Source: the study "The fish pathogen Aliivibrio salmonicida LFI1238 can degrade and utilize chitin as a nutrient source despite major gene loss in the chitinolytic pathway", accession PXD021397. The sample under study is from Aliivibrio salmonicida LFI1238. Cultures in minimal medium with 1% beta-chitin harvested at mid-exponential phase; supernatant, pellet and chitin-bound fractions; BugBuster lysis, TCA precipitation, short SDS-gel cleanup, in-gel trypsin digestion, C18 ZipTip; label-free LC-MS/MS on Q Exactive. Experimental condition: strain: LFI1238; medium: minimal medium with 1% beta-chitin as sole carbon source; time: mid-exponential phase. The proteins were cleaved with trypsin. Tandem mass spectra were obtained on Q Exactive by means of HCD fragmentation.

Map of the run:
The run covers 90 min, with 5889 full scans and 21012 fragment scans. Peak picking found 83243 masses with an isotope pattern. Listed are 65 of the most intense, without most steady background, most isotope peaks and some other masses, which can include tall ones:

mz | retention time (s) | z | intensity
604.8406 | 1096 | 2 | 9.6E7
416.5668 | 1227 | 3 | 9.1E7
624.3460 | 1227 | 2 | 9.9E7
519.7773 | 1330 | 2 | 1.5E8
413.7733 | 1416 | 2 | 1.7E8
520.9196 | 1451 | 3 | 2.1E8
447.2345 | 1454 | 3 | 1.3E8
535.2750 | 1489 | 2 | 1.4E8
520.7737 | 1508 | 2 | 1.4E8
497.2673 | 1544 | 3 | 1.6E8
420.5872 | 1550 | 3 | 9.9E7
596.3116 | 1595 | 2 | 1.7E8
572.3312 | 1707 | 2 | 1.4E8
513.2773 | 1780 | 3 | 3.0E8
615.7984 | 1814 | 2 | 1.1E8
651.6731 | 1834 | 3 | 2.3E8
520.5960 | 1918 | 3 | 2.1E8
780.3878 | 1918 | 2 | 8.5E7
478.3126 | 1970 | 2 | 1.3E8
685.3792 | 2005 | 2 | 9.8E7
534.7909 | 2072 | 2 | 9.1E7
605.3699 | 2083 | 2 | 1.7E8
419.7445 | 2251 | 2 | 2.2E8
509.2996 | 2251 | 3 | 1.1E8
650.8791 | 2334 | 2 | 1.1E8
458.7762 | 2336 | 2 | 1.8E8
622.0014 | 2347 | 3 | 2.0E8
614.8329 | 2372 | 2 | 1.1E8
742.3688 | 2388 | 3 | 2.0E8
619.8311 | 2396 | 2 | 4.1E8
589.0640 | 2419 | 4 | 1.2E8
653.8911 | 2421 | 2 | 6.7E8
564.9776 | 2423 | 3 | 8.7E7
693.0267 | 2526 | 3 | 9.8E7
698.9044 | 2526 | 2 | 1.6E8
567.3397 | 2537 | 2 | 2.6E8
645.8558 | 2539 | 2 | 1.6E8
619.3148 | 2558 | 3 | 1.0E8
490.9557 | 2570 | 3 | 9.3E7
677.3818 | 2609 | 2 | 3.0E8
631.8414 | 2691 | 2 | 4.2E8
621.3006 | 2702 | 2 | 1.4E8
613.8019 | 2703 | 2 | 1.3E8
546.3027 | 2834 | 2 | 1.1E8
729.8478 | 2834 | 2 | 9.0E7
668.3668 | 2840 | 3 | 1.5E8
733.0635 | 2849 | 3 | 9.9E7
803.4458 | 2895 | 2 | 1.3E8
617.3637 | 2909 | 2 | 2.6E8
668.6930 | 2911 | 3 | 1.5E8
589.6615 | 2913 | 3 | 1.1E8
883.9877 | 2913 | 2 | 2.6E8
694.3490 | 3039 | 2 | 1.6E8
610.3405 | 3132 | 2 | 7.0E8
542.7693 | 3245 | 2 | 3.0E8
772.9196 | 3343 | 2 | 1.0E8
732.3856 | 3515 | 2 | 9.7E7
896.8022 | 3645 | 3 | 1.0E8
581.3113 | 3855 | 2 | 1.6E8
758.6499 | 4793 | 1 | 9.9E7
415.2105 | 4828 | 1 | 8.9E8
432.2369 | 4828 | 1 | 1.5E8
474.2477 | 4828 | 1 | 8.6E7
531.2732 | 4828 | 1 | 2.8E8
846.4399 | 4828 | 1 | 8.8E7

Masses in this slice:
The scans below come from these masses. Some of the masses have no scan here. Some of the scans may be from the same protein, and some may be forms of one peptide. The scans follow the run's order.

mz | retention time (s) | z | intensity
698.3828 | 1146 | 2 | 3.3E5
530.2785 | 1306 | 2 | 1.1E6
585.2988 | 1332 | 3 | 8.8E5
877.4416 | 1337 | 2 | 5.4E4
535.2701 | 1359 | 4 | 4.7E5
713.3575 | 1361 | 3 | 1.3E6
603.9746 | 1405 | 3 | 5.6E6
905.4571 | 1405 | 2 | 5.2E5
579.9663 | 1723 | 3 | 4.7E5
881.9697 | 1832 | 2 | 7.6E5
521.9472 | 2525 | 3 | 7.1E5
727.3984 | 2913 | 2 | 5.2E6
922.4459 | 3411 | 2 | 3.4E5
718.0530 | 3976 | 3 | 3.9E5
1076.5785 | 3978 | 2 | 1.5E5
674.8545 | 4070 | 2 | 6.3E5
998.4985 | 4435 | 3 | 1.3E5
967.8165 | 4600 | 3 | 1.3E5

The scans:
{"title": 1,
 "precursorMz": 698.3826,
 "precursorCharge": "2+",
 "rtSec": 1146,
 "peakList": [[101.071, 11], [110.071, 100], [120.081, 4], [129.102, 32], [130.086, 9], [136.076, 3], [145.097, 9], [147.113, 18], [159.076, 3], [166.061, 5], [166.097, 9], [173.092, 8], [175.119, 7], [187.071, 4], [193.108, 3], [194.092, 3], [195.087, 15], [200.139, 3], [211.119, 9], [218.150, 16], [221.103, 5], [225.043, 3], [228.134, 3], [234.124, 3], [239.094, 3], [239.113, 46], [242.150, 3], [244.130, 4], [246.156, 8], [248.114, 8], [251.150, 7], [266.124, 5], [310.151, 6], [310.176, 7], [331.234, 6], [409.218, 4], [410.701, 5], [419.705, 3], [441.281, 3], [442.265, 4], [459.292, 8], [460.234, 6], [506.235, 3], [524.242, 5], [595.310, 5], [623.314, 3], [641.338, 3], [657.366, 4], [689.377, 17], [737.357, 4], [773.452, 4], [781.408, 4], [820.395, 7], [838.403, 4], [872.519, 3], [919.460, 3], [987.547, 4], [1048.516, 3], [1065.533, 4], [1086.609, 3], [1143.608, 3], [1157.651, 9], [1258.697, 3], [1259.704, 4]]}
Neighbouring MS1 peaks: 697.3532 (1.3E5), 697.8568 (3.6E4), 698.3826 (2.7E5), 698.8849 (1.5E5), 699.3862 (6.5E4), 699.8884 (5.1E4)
Peptide call: HTAVDVNTVQLAK
Reliability: 0.99
Ion assignments:
101.071  immonium Q
110.071  immonium H
129.102  y1-H2O+
130.086  y1-NH3+
145.097  int TA-CO
147.113  y1+
173.092  int TA
200.139  y2-H2O+
211.119  a2+
218.150  y2+
221.103  b2-H2O+
228.134  int VQ
239.113  b2+
242.150  int QL
310.151  b3+
331.234  y3+
409.218  b4+
410.701  b8-H2O++
419.705  b8++
441.281  y4-H2O+
442.265  y4-NH3+
459.292  y4+
460.234  b9-H2O++
506.235  b5-H2O+
524.242  b5+
623.314  b6+
689.377  parent-H2O++
737.357  b7+
773.452  y7+
820.395  b8-H2O+
838.403  b8+
872.519  y8+
919.460  b9-H2O+
987.547  y9+
1065.533  b10+
1086.609  y10+
1157.651  y11+
1258.697  y12+
1259.704  y12+ iso1

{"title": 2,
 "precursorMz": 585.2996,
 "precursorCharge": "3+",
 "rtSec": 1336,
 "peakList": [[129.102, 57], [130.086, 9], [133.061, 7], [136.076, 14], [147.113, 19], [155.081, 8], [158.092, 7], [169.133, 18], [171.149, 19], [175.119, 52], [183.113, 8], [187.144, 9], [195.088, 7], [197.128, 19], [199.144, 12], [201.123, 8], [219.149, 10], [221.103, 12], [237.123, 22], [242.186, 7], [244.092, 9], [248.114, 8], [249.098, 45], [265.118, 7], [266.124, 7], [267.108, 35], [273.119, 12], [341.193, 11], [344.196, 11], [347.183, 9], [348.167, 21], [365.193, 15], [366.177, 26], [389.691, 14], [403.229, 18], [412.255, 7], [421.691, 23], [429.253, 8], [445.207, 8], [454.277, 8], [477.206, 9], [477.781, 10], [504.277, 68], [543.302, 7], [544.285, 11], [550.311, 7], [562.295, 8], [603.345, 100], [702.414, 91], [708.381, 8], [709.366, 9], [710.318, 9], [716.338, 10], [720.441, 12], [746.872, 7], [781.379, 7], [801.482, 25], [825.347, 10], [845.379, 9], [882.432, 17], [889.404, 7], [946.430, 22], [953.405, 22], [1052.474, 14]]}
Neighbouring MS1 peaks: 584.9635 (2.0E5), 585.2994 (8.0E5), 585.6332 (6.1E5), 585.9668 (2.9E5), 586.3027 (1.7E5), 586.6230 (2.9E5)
Peptide call: KLSM(ox)SM(ox)DQVVVTLDR
Reliability: 0.99
Ion assignments:
158.092  y1-NH3+
171.149  int VV-CO
175.119  y1+
183.113  int LS-H2O
199.144  int VV
201.123  int LS
242.186  b2+
244.092  int DQ
273.119  y2-NH3+
403.229  y3+
412.255  b4-CH4SO+
477.206  b8++
504.277  y4+
603.345  y5+
702.414  y6+
710.318  b6+
781.379  b14-H2O++
801.482  y7+
825.347  b7+
889.404  b8-CH4SO+
953.405  b8+
1052.474  b9+
Likely interfering peptide: QHVPVFVTEDM(ox)IGHK (3+), giving y1+ 147.113, b2+ 266.124, y3+ 341.193, b3+ 365.193, y4+ 454.277, b6+ 708.381, y6+ 716.338, y7+ 845.379, y8+ 946.430

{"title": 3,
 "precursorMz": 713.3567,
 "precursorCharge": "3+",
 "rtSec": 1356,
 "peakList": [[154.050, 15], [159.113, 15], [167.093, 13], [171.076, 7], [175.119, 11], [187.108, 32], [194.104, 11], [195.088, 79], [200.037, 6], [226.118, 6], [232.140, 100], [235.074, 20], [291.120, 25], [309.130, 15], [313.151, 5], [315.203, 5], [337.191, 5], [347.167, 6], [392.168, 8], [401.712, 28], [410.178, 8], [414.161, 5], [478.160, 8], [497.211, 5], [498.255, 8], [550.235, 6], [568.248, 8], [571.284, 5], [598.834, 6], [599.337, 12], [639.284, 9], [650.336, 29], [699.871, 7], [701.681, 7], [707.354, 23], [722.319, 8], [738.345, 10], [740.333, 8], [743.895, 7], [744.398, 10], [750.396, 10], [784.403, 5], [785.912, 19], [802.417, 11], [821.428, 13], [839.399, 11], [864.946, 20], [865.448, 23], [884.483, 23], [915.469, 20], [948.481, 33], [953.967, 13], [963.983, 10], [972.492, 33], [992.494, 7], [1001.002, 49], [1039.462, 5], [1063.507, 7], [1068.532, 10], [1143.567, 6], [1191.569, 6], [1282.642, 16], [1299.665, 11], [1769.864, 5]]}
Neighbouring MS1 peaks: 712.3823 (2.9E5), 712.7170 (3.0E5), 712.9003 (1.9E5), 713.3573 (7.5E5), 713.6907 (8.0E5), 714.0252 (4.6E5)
Peptide call: HGNTSAATVPTALDEAVRDGR
Reliability: 0.99
Ion assignments:
167.093  a2+
175.119  y1+
195.088  b2+
232.140  y2+
291.120  b3-H2O+
309.130  b3+
337.191  y6++
347.167  y3+
392.168  b4-H2O+
401.712  y7++
410.178  b4+
497.211  b5+
498.255  int PTALD
550.235  b6-H2O+
568.248  b6+
639.284  b7+
650.336  y12++
699.871  y13++
707.354  parent-H2O+++
722.319  b8-H2O+
740.333  b8+
750.396  y14++
784.403  y7-H2O+
785.912  y15++
802.417  y7+
821.428  y16++
839.399  b9+
864.946  y17++
865.448  y17++ iso1
915.469  y18++
953.967  b19++
963.983  y19-NH3++
972.492  y19++
992.494  y20-NH3++
1001.002  y20++
1282.642  y12-NH3+
1299.665  y12+
Likely interfering peptide: SM(ox)QDPISDM(ox)LTR (2+), giving b2+ 235.074, b4+ 478.160, y6+ 738.345, y8+ 948.481, y9+ 1063.507, y10+ 1191.569

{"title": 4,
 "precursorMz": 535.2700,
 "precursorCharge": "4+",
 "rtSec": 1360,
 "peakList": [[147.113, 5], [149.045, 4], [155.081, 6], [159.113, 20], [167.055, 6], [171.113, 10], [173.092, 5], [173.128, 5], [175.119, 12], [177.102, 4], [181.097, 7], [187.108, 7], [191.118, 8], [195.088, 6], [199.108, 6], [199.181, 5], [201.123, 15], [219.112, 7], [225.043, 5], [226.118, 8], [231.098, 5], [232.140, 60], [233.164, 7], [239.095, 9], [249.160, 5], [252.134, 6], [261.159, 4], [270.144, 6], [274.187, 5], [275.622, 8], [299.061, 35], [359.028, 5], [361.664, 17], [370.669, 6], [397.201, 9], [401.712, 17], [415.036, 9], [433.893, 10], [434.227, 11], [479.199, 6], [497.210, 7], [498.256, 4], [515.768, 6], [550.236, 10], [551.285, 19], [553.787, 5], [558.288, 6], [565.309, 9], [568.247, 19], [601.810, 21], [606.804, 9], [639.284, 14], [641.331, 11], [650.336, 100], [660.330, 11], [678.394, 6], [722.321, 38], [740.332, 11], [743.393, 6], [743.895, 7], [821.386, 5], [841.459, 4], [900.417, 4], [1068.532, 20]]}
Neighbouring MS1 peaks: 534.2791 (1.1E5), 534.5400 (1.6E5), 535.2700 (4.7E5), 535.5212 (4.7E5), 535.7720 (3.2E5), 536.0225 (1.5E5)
The same neutral mass as scan 3, at another charge and at about the same time. Shared peaks include scan 3's b5+, b6+, b7+, b8+, y1+, y2+, y7++ and y12++.
Peptide call: HGNTSAATVPTALDEAVRDGR
Reliability: 0.99
Ion assignments:
155.081  int AT-H2O
171.113  int AV
173.092  int AT
173.128  int TV-CO
175.119  y1+
181.097  int PT-H2O
195.088  b2+
199.108  int PT
201.123  int TV
232.140  y2+
252.134  int PTA-H2O
270.144  int PTA
275.622  b6-H2O++
361.664  b8-H2O++
370.669  b8++
401.712  y7++
433.893  y12+++
434.227  y12+++ iso1
479.199  b5-H2O+
497.210  b5+
498.256  int PTALD
515.768  y9++
550.236  b6-H2O+
551.285  y10++
568.247  b6+
601.810  y11++
639.284  b7+
641.331  y12-H2O++
650.336  y12++
722.321  b8-H2O+
740.332  b8+
821.386  b9-H2O+
900.417  y8-NH3+

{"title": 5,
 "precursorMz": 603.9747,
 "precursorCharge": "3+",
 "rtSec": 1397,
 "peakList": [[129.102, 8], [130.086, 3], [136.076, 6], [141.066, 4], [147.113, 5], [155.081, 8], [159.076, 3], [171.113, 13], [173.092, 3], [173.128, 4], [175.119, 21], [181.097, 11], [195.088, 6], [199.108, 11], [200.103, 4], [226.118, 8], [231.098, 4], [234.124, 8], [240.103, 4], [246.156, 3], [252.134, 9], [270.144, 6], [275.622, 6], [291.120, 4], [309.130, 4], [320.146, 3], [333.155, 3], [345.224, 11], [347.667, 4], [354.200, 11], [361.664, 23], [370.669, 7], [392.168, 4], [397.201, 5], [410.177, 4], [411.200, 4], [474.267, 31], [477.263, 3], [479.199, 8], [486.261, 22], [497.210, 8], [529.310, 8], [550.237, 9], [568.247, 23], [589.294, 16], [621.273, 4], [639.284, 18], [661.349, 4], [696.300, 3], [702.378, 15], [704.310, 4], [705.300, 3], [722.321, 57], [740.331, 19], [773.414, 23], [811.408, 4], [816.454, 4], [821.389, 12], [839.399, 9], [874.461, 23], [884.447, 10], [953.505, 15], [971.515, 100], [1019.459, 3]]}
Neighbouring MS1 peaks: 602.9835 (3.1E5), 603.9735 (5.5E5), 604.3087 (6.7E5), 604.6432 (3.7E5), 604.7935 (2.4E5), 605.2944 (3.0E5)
Against scan 3, the neutral mass is about 328.15 Da lighter. Recurring here: that scan's b3+, b4+, b5+, b6+, b7+, b8+, b9+ and y1+. Moved by the same mass, divided by the ion's charge: that scan's y7+ to 474.267 (y4+ here), y12+ to 971.515 (y9+ here), y12++ to 486.261 (y9++ here).
Peptide call: HGNTSAATVPTALDEAVR
Reliability: 0.99
Ion assignments:
141.066  int SA-H2O
155.081  int AT-H2O
159.076  int SA
171.113  int AV
173.092  int AT
175.119  y1+
181.097  int PT-H2O
195.088  b2+
199.108  int PT
240.103  b5-H2O++
252.134  int PTA-H2O
270.144  int PTA
275.622  b6-H2O++
291.120  b3-H2O+
309.130  b3+
320.146  b7++
345.224  y3+
361.664  b8-H2O++
370.669  b8++
392.168  b4-H2O+
410.177  b4+
411.200  b9-H2O++
474.267  y4+
479.199  b5-H2O+
486.261  y9++
497.210  b5+
550.237  b6-H2O+
568.247  b6+
589.294  y5+
621.273  b7-H2O+
639.284  b7+
702.378  y6+
722.321  b8-H2O+
740.331  b8+
773.414  y7+
811.408  a9+
821.389  b9-H2O+
839.399  b9+
874.461  y8+
953.505  y9-H2O+
971.515  y9+

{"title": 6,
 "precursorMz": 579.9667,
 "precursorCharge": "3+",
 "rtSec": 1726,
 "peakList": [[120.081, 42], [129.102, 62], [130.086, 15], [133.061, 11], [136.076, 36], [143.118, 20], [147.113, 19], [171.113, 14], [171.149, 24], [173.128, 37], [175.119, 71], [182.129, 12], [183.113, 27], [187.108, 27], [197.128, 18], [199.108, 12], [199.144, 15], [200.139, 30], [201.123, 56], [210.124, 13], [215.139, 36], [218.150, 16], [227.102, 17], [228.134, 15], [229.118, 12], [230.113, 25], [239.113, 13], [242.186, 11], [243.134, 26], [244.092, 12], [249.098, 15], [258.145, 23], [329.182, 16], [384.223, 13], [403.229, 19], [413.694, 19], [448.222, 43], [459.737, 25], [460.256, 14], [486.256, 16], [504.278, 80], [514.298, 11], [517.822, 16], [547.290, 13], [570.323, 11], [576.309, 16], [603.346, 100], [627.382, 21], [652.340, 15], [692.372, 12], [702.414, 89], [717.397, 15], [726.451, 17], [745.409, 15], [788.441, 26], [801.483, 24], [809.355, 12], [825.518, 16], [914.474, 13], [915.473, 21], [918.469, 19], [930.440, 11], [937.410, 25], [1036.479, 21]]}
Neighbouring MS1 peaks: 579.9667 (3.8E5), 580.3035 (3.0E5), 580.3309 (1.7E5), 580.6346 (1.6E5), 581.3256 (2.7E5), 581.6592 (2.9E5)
Relative to scan 2, this peptide measures about 16.00 Da lighter. Recurring here: that scan's b2+, y1+, y3+, y4+, y5+, y6+ and y7+. Shifted by that mass: scan 2's b7+ to 809.355, b8+ to 937.410, b9+ to 1036.479.
Peptide call: KLSMSM(ox)DQVVVTLDR
Reliability: 0.95
Ion assignments:
175.119  y1+
242.186  b2+
403.229  y3+
460.256  b4+
504.278  y4+
547.290  b5+
603.346  y5+
702.414  y6+
801.483  y7+
809.355  b7+
937.410  b8+
1036.479  b9+

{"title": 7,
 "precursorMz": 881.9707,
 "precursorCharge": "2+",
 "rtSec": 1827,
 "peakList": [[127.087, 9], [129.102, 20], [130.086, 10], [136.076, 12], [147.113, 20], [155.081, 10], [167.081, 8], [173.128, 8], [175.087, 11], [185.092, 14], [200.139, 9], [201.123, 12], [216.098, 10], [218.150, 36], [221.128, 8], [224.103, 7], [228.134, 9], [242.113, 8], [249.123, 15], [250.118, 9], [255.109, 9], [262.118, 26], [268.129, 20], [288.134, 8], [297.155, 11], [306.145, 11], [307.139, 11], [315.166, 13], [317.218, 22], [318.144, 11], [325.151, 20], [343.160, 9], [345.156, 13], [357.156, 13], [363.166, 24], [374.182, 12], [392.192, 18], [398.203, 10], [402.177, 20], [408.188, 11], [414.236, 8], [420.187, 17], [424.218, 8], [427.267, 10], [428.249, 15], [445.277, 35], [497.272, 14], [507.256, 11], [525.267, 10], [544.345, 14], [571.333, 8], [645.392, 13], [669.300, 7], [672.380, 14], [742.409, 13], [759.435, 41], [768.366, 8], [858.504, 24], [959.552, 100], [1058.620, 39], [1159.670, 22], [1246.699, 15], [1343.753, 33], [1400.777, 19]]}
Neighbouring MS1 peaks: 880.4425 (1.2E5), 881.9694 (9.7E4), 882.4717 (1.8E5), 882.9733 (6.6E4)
Peptide call: GGFTGPSTVTVNTVQVAK
Reliability: 0.99
Ion assignments:
127.087  int GP-CO
129.102  y1-H2O+
130.086  y1-NH3+
147.113  y1+
155.081  int GP
167.081  int PS-H2O
185.092  int PS
200.139  y2-H2O+
201.123  y2-NH3+
216.098  int NT
218.150  y2+
221.128  int FT-CO
224.103  int GPS-H2O
228.134  int VQ
242.113  int GPS
249.123  int FT
262.118  b3+
288.134  int GFT-H2O
297.155  int TVN-H2O
306.145  int GFT
315.166  int TVN
317.218  y3+
343.160  int TGPS
345.156  b4-H2O+
363.166  b4+
392.192  a5+
402.177  b5-H2O+
414.236  int VTVN
420.187  b5+
427.267  y4-H2O+
428.249  y4-NH3+
445.277  y4+
544.345  y5+
571.333  y11-H2O++
645.392  y6+
672.380  y13++
742.409  y7-NH3+
759.435  y7+
858.504  y8+
959.552  y9+
1058.620  y10+
1159.670  y11+
1246.699  y12+
1343.753  y13+
1400.777  y14+

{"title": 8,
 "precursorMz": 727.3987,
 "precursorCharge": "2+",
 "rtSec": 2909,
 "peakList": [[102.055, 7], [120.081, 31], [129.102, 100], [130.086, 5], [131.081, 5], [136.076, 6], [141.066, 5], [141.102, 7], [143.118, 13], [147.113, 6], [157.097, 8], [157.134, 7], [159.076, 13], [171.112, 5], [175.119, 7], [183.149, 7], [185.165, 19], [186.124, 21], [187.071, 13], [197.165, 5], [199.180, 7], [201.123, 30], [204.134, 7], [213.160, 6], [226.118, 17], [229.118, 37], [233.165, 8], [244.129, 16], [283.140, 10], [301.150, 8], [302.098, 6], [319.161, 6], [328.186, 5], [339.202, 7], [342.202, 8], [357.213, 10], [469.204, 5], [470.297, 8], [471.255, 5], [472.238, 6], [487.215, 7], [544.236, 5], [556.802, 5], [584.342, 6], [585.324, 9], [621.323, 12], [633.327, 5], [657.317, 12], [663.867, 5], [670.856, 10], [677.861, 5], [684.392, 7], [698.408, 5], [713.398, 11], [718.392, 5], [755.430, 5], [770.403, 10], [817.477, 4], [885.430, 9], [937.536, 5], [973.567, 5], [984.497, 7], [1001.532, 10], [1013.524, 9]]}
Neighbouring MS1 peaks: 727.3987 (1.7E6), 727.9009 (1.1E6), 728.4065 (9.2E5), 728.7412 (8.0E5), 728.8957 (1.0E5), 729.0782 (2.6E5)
Peptide call: not identified

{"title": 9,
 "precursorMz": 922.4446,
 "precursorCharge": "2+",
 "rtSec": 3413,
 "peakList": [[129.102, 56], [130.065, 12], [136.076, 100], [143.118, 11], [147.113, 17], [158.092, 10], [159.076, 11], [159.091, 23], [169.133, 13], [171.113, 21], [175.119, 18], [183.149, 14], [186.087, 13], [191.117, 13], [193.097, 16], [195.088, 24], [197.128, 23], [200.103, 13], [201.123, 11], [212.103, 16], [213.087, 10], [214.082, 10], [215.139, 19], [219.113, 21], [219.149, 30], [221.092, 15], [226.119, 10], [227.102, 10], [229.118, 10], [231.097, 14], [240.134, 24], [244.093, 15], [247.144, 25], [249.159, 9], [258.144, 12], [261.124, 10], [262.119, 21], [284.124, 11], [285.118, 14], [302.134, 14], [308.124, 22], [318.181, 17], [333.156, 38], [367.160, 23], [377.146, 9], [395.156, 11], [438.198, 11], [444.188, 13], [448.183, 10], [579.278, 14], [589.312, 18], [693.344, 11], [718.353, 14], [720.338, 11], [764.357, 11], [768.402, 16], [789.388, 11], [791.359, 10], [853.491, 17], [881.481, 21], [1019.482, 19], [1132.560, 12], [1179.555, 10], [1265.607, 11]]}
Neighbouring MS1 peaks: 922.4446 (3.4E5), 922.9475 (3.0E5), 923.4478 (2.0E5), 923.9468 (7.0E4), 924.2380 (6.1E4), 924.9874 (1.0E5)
Peptide call: KM(ox)ASLWGTNNVDHQAR
Reliability: 0.55
Ion assignments:
158.092  y1-NH3+
159.091  immonium W
175.119  y1+
791.359  b14-NH3++

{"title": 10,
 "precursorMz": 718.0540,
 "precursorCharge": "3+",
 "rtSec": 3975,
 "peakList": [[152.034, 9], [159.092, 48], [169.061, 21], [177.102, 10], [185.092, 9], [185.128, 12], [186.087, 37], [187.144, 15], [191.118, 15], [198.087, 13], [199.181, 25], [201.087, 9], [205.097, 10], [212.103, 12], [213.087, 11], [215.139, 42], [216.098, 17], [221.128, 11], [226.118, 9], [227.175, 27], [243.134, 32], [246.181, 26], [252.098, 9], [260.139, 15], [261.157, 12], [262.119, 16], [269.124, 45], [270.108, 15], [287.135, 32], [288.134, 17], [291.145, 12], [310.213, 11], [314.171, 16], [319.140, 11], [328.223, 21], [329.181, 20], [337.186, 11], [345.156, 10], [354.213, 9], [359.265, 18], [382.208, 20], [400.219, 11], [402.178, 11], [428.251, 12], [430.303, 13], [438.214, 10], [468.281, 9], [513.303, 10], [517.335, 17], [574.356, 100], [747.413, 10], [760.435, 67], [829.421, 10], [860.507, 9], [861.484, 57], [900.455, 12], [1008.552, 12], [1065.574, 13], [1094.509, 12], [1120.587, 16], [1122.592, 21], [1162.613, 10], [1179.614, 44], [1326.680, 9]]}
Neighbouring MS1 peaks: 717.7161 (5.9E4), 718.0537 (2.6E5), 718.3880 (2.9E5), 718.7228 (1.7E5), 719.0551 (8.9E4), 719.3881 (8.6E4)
Peptide call: GQTLLLEAFGGGFTWGSALVK
Reliability: 0.99
Ion assignments:
159.092  immonium W
169.061  b2-NH3+
177.102  int FG-CO
185.128  int AL
186.087  b2+
187.144  int TL-CO
198.087  int GSA-H2O
199.181  int LL-CO
201.087  int EA
205.097  int FG
215.139  int TL
216.098  int GSA
227.175  int LL
243.134  int LE
246.181  y2+
260.139  int TW-CO
262.119  int FGG
269.124  b3-H2O+
270.108  b3-NH3+
287.135  b3+
288.134  int TW
310.213  int TLL-H2O
314.171  int LEA
319.140  int FGGG
328.223  int TLL
329.181  int GSAL
345.156  int TWG
359.265  y3+
382.208  b4-H2O+
400.219  b4+
402.178  int WGSA
430.303  y4+
513.303  b5+
517.335  y5+
574.356  y6+
760.435  y7+
861.484  y8+
1008.552  y9+
1065.574  y10+
1122.592  y11+
1179.614  y12+
1326.680  y13+

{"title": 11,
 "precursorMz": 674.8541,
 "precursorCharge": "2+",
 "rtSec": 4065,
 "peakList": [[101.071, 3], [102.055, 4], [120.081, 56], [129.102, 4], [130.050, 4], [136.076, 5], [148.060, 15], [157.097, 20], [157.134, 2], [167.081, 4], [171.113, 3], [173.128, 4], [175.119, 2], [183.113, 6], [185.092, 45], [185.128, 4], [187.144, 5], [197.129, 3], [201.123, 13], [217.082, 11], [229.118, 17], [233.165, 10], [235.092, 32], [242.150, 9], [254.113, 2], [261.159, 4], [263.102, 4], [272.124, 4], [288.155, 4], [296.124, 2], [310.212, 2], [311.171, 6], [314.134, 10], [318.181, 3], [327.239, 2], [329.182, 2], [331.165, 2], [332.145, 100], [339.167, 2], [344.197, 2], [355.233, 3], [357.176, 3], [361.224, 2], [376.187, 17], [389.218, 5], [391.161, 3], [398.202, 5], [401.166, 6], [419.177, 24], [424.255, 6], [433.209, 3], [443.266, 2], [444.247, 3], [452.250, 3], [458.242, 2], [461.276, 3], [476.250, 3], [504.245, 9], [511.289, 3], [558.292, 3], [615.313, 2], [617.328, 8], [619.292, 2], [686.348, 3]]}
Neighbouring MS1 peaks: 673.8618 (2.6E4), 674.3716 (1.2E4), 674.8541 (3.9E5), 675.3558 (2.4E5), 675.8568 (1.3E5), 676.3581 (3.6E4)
Peptide call: LDFIGALSLSPSE
Reliability: 0.99
Ion assignments:
102.055  immonium E
120.081  immonium F
130.050  y1-H2O+
148.060  y1+
157.097  int SP-CO
157.134  int AL-CO
167.081  int SP-H2O
171.113  int IG
185.092  int SP
185.128  int AL
201.123  a2+
217.082  y2-H2O+
229.118  b2+
233.165  int FI-CO
235.092  y2+
242.150  int IGA
254.113  int SPS-H2O
261.159  int FI
263.102  int DF
272.124  int SPS
288.155  int SLS
314.134  y3-H2O+
318.181  int FIG
329.182  int GALS
332.145  y3+
355.233  int IGAL
376.187  b3+
389.218  int FIGA
401.166  y4-H2O+
419.177  y4+
433.209  int DFIG
617.328  b6+
619.292  y6+

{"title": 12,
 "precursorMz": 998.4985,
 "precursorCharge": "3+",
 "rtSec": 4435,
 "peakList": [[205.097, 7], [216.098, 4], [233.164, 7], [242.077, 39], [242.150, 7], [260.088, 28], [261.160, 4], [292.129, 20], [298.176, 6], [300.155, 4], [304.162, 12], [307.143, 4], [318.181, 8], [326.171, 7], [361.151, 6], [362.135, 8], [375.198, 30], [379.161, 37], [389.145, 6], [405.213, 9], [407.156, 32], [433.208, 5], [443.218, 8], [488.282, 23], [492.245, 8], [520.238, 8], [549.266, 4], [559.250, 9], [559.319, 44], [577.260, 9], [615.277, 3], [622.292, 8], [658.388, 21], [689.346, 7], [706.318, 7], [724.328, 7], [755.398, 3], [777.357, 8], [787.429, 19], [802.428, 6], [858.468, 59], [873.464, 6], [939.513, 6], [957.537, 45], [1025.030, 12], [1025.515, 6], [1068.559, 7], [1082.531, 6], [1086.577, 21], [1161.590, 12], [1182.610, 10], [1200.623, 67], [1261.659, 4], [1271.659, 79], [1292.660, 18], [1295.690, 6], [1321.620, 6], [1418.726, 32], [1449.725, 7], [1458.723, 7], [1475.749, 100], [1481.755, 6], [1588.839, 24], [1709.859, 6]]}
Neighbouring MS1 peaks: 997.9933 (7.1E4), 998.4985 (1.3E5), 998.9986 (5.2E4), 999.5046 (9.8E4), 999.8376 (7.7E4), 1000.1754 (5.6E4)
Peptide call: no peptide assigned

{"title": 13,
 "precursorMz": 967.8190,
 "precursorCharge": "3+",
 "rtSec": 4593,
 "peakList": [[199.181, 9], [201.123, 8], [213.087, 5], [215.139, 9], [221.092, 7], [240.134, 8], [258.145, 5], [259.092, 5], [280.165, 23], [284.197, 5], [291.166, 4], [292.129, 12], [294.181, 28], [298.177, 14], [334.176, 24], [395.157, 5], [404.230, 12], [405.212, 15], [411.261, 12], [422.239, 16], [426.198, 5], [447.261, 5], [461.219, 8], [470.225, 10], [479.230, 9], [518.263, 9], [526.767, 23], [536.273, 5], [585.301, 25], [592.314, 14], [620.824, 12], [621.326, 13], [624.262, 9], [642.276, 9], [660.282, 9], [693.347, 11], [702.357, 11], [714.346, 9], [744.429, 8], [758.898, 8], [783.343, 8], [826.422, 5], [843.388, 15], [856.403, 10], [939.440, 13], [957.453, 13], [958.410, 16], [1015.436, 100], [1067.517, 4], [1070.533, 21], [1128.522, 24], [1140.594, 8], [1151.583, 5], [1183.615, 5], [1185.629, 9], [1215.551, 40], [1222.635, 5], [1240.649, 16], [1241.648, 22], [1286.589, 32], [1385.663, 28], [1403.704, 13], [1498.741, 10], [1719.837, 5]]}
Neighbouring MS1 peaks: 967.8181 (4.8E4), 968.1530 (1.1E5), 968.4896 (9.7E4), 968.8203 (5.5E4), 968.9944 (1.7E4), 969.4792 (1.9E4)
Peptide call: EAKDDTPVTLIGYIVASLGDEEYQFK
Reliability: 0.98
Ion assignments:
201.123  int VT
215.139  int TL
221.092  int GY
240.134  int VAS-H2O
258.145  int VAS
259.092  int EE
280.165  int TPV-H2O
284.197  int LIG
292.129  int YQ
294.181  y2+
298.177  int TPV
334.176  int IGY
404.230  y3-H2O+
405.212  y3-NH3+
411.261  int PVTL
422.239  y3+
426.198  b4-H2O+
447.261  int LIGY
470.225  b9-H2O++
479.230  b9++
526.767  b10-H2O++
585.301  y4+
592.314  b11++
620.824  b12++
621.326  b12++ iso1
642.276  b6-H2O+
660.282  b6+
702.357  b13++
714.346  y5+
758.898  b14++
843.388  y6+
856.403  b8+
939.440  b9-H2O+
957.453  b9+
958.410  y7+
1015.436  y8+
1070.533  b10+
1128.522  y9+
1183.615  b11+
1215.551  y10+
1222.635  b12-H2O+
1240.649  b12+
1241.648  b12+ iso1
1286.589  y11+
1385.663  y12+
1403.704  b13+
1498.741  y13+

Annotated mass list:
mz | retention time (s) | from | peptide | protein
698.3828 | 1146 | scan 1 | HTAVDVNTVQLAK | Exported protein (B6EK73)
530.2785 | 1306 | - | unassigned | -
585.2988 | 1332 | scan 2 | KLSM(ox)SM(ox)DQVVVTLDR | fabH
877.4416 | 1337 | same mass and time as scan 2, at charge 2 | KLSM(ox)SM(ox)DQVVVTLDR | fabH
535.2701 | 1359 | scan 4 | HGNTSAATVPTALDEAVRDGR | fabH
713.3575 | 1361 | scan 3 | HGNTSAATVPTALDEAVRDGR | fabH
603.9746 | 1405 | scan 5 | HGNTSAATVPTALDEAVR | fabH
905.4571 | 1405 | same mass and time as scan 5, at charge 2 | HGNTSAATVPTALDEAVR | fabH
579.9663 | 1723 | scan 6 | KLSMSM(ox)DQVVVTLDR | fabH
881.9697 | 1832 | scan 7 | GGFTGPSTVTVNTVQVAK | Exported protein (B6EK73)
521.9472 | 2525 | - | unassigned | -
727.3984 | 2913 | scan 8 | unassigned | -
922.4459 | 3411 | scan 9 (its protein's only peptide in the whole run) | KM(ox)ASLWGTNNVDHQAR (uncertain) | fdhA, if the peptide is right (rests on one peptide)
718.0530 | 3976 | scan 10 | GQTLLLEAFGGGFTWGSALVK | fabH
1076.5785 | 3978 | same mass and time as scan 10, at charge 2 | GQTLLLEAFGGGFTWGSALVK | fabH
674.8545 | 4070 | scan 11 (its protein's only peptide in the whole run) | LDFIGALSLSPSE | DUF1993 domain-containing protein (B6EJN7) (rests on one peptide)
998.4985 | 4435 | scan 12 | unassigned | -
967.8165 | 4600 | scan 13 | EAKDDTPVTLIGYIVASLGDEEYQFK | Exported protein (B6EK73)

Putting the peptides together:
- Scans 1, 7 and 13: 3 peptides of Exported protein (VSAL_I2443, B6EK73). These scans cover residues 28-71 and 109-121 of its 121 residues.
- Scans 2, 3, 4, 5, 6 and 10: 4 peptides of Beta-ketoacyl-[acyl-carrier-protein] synthase III (fabH, B6EIZ8). These scans cover residues 257-292 and 296-316 of its 317 residues.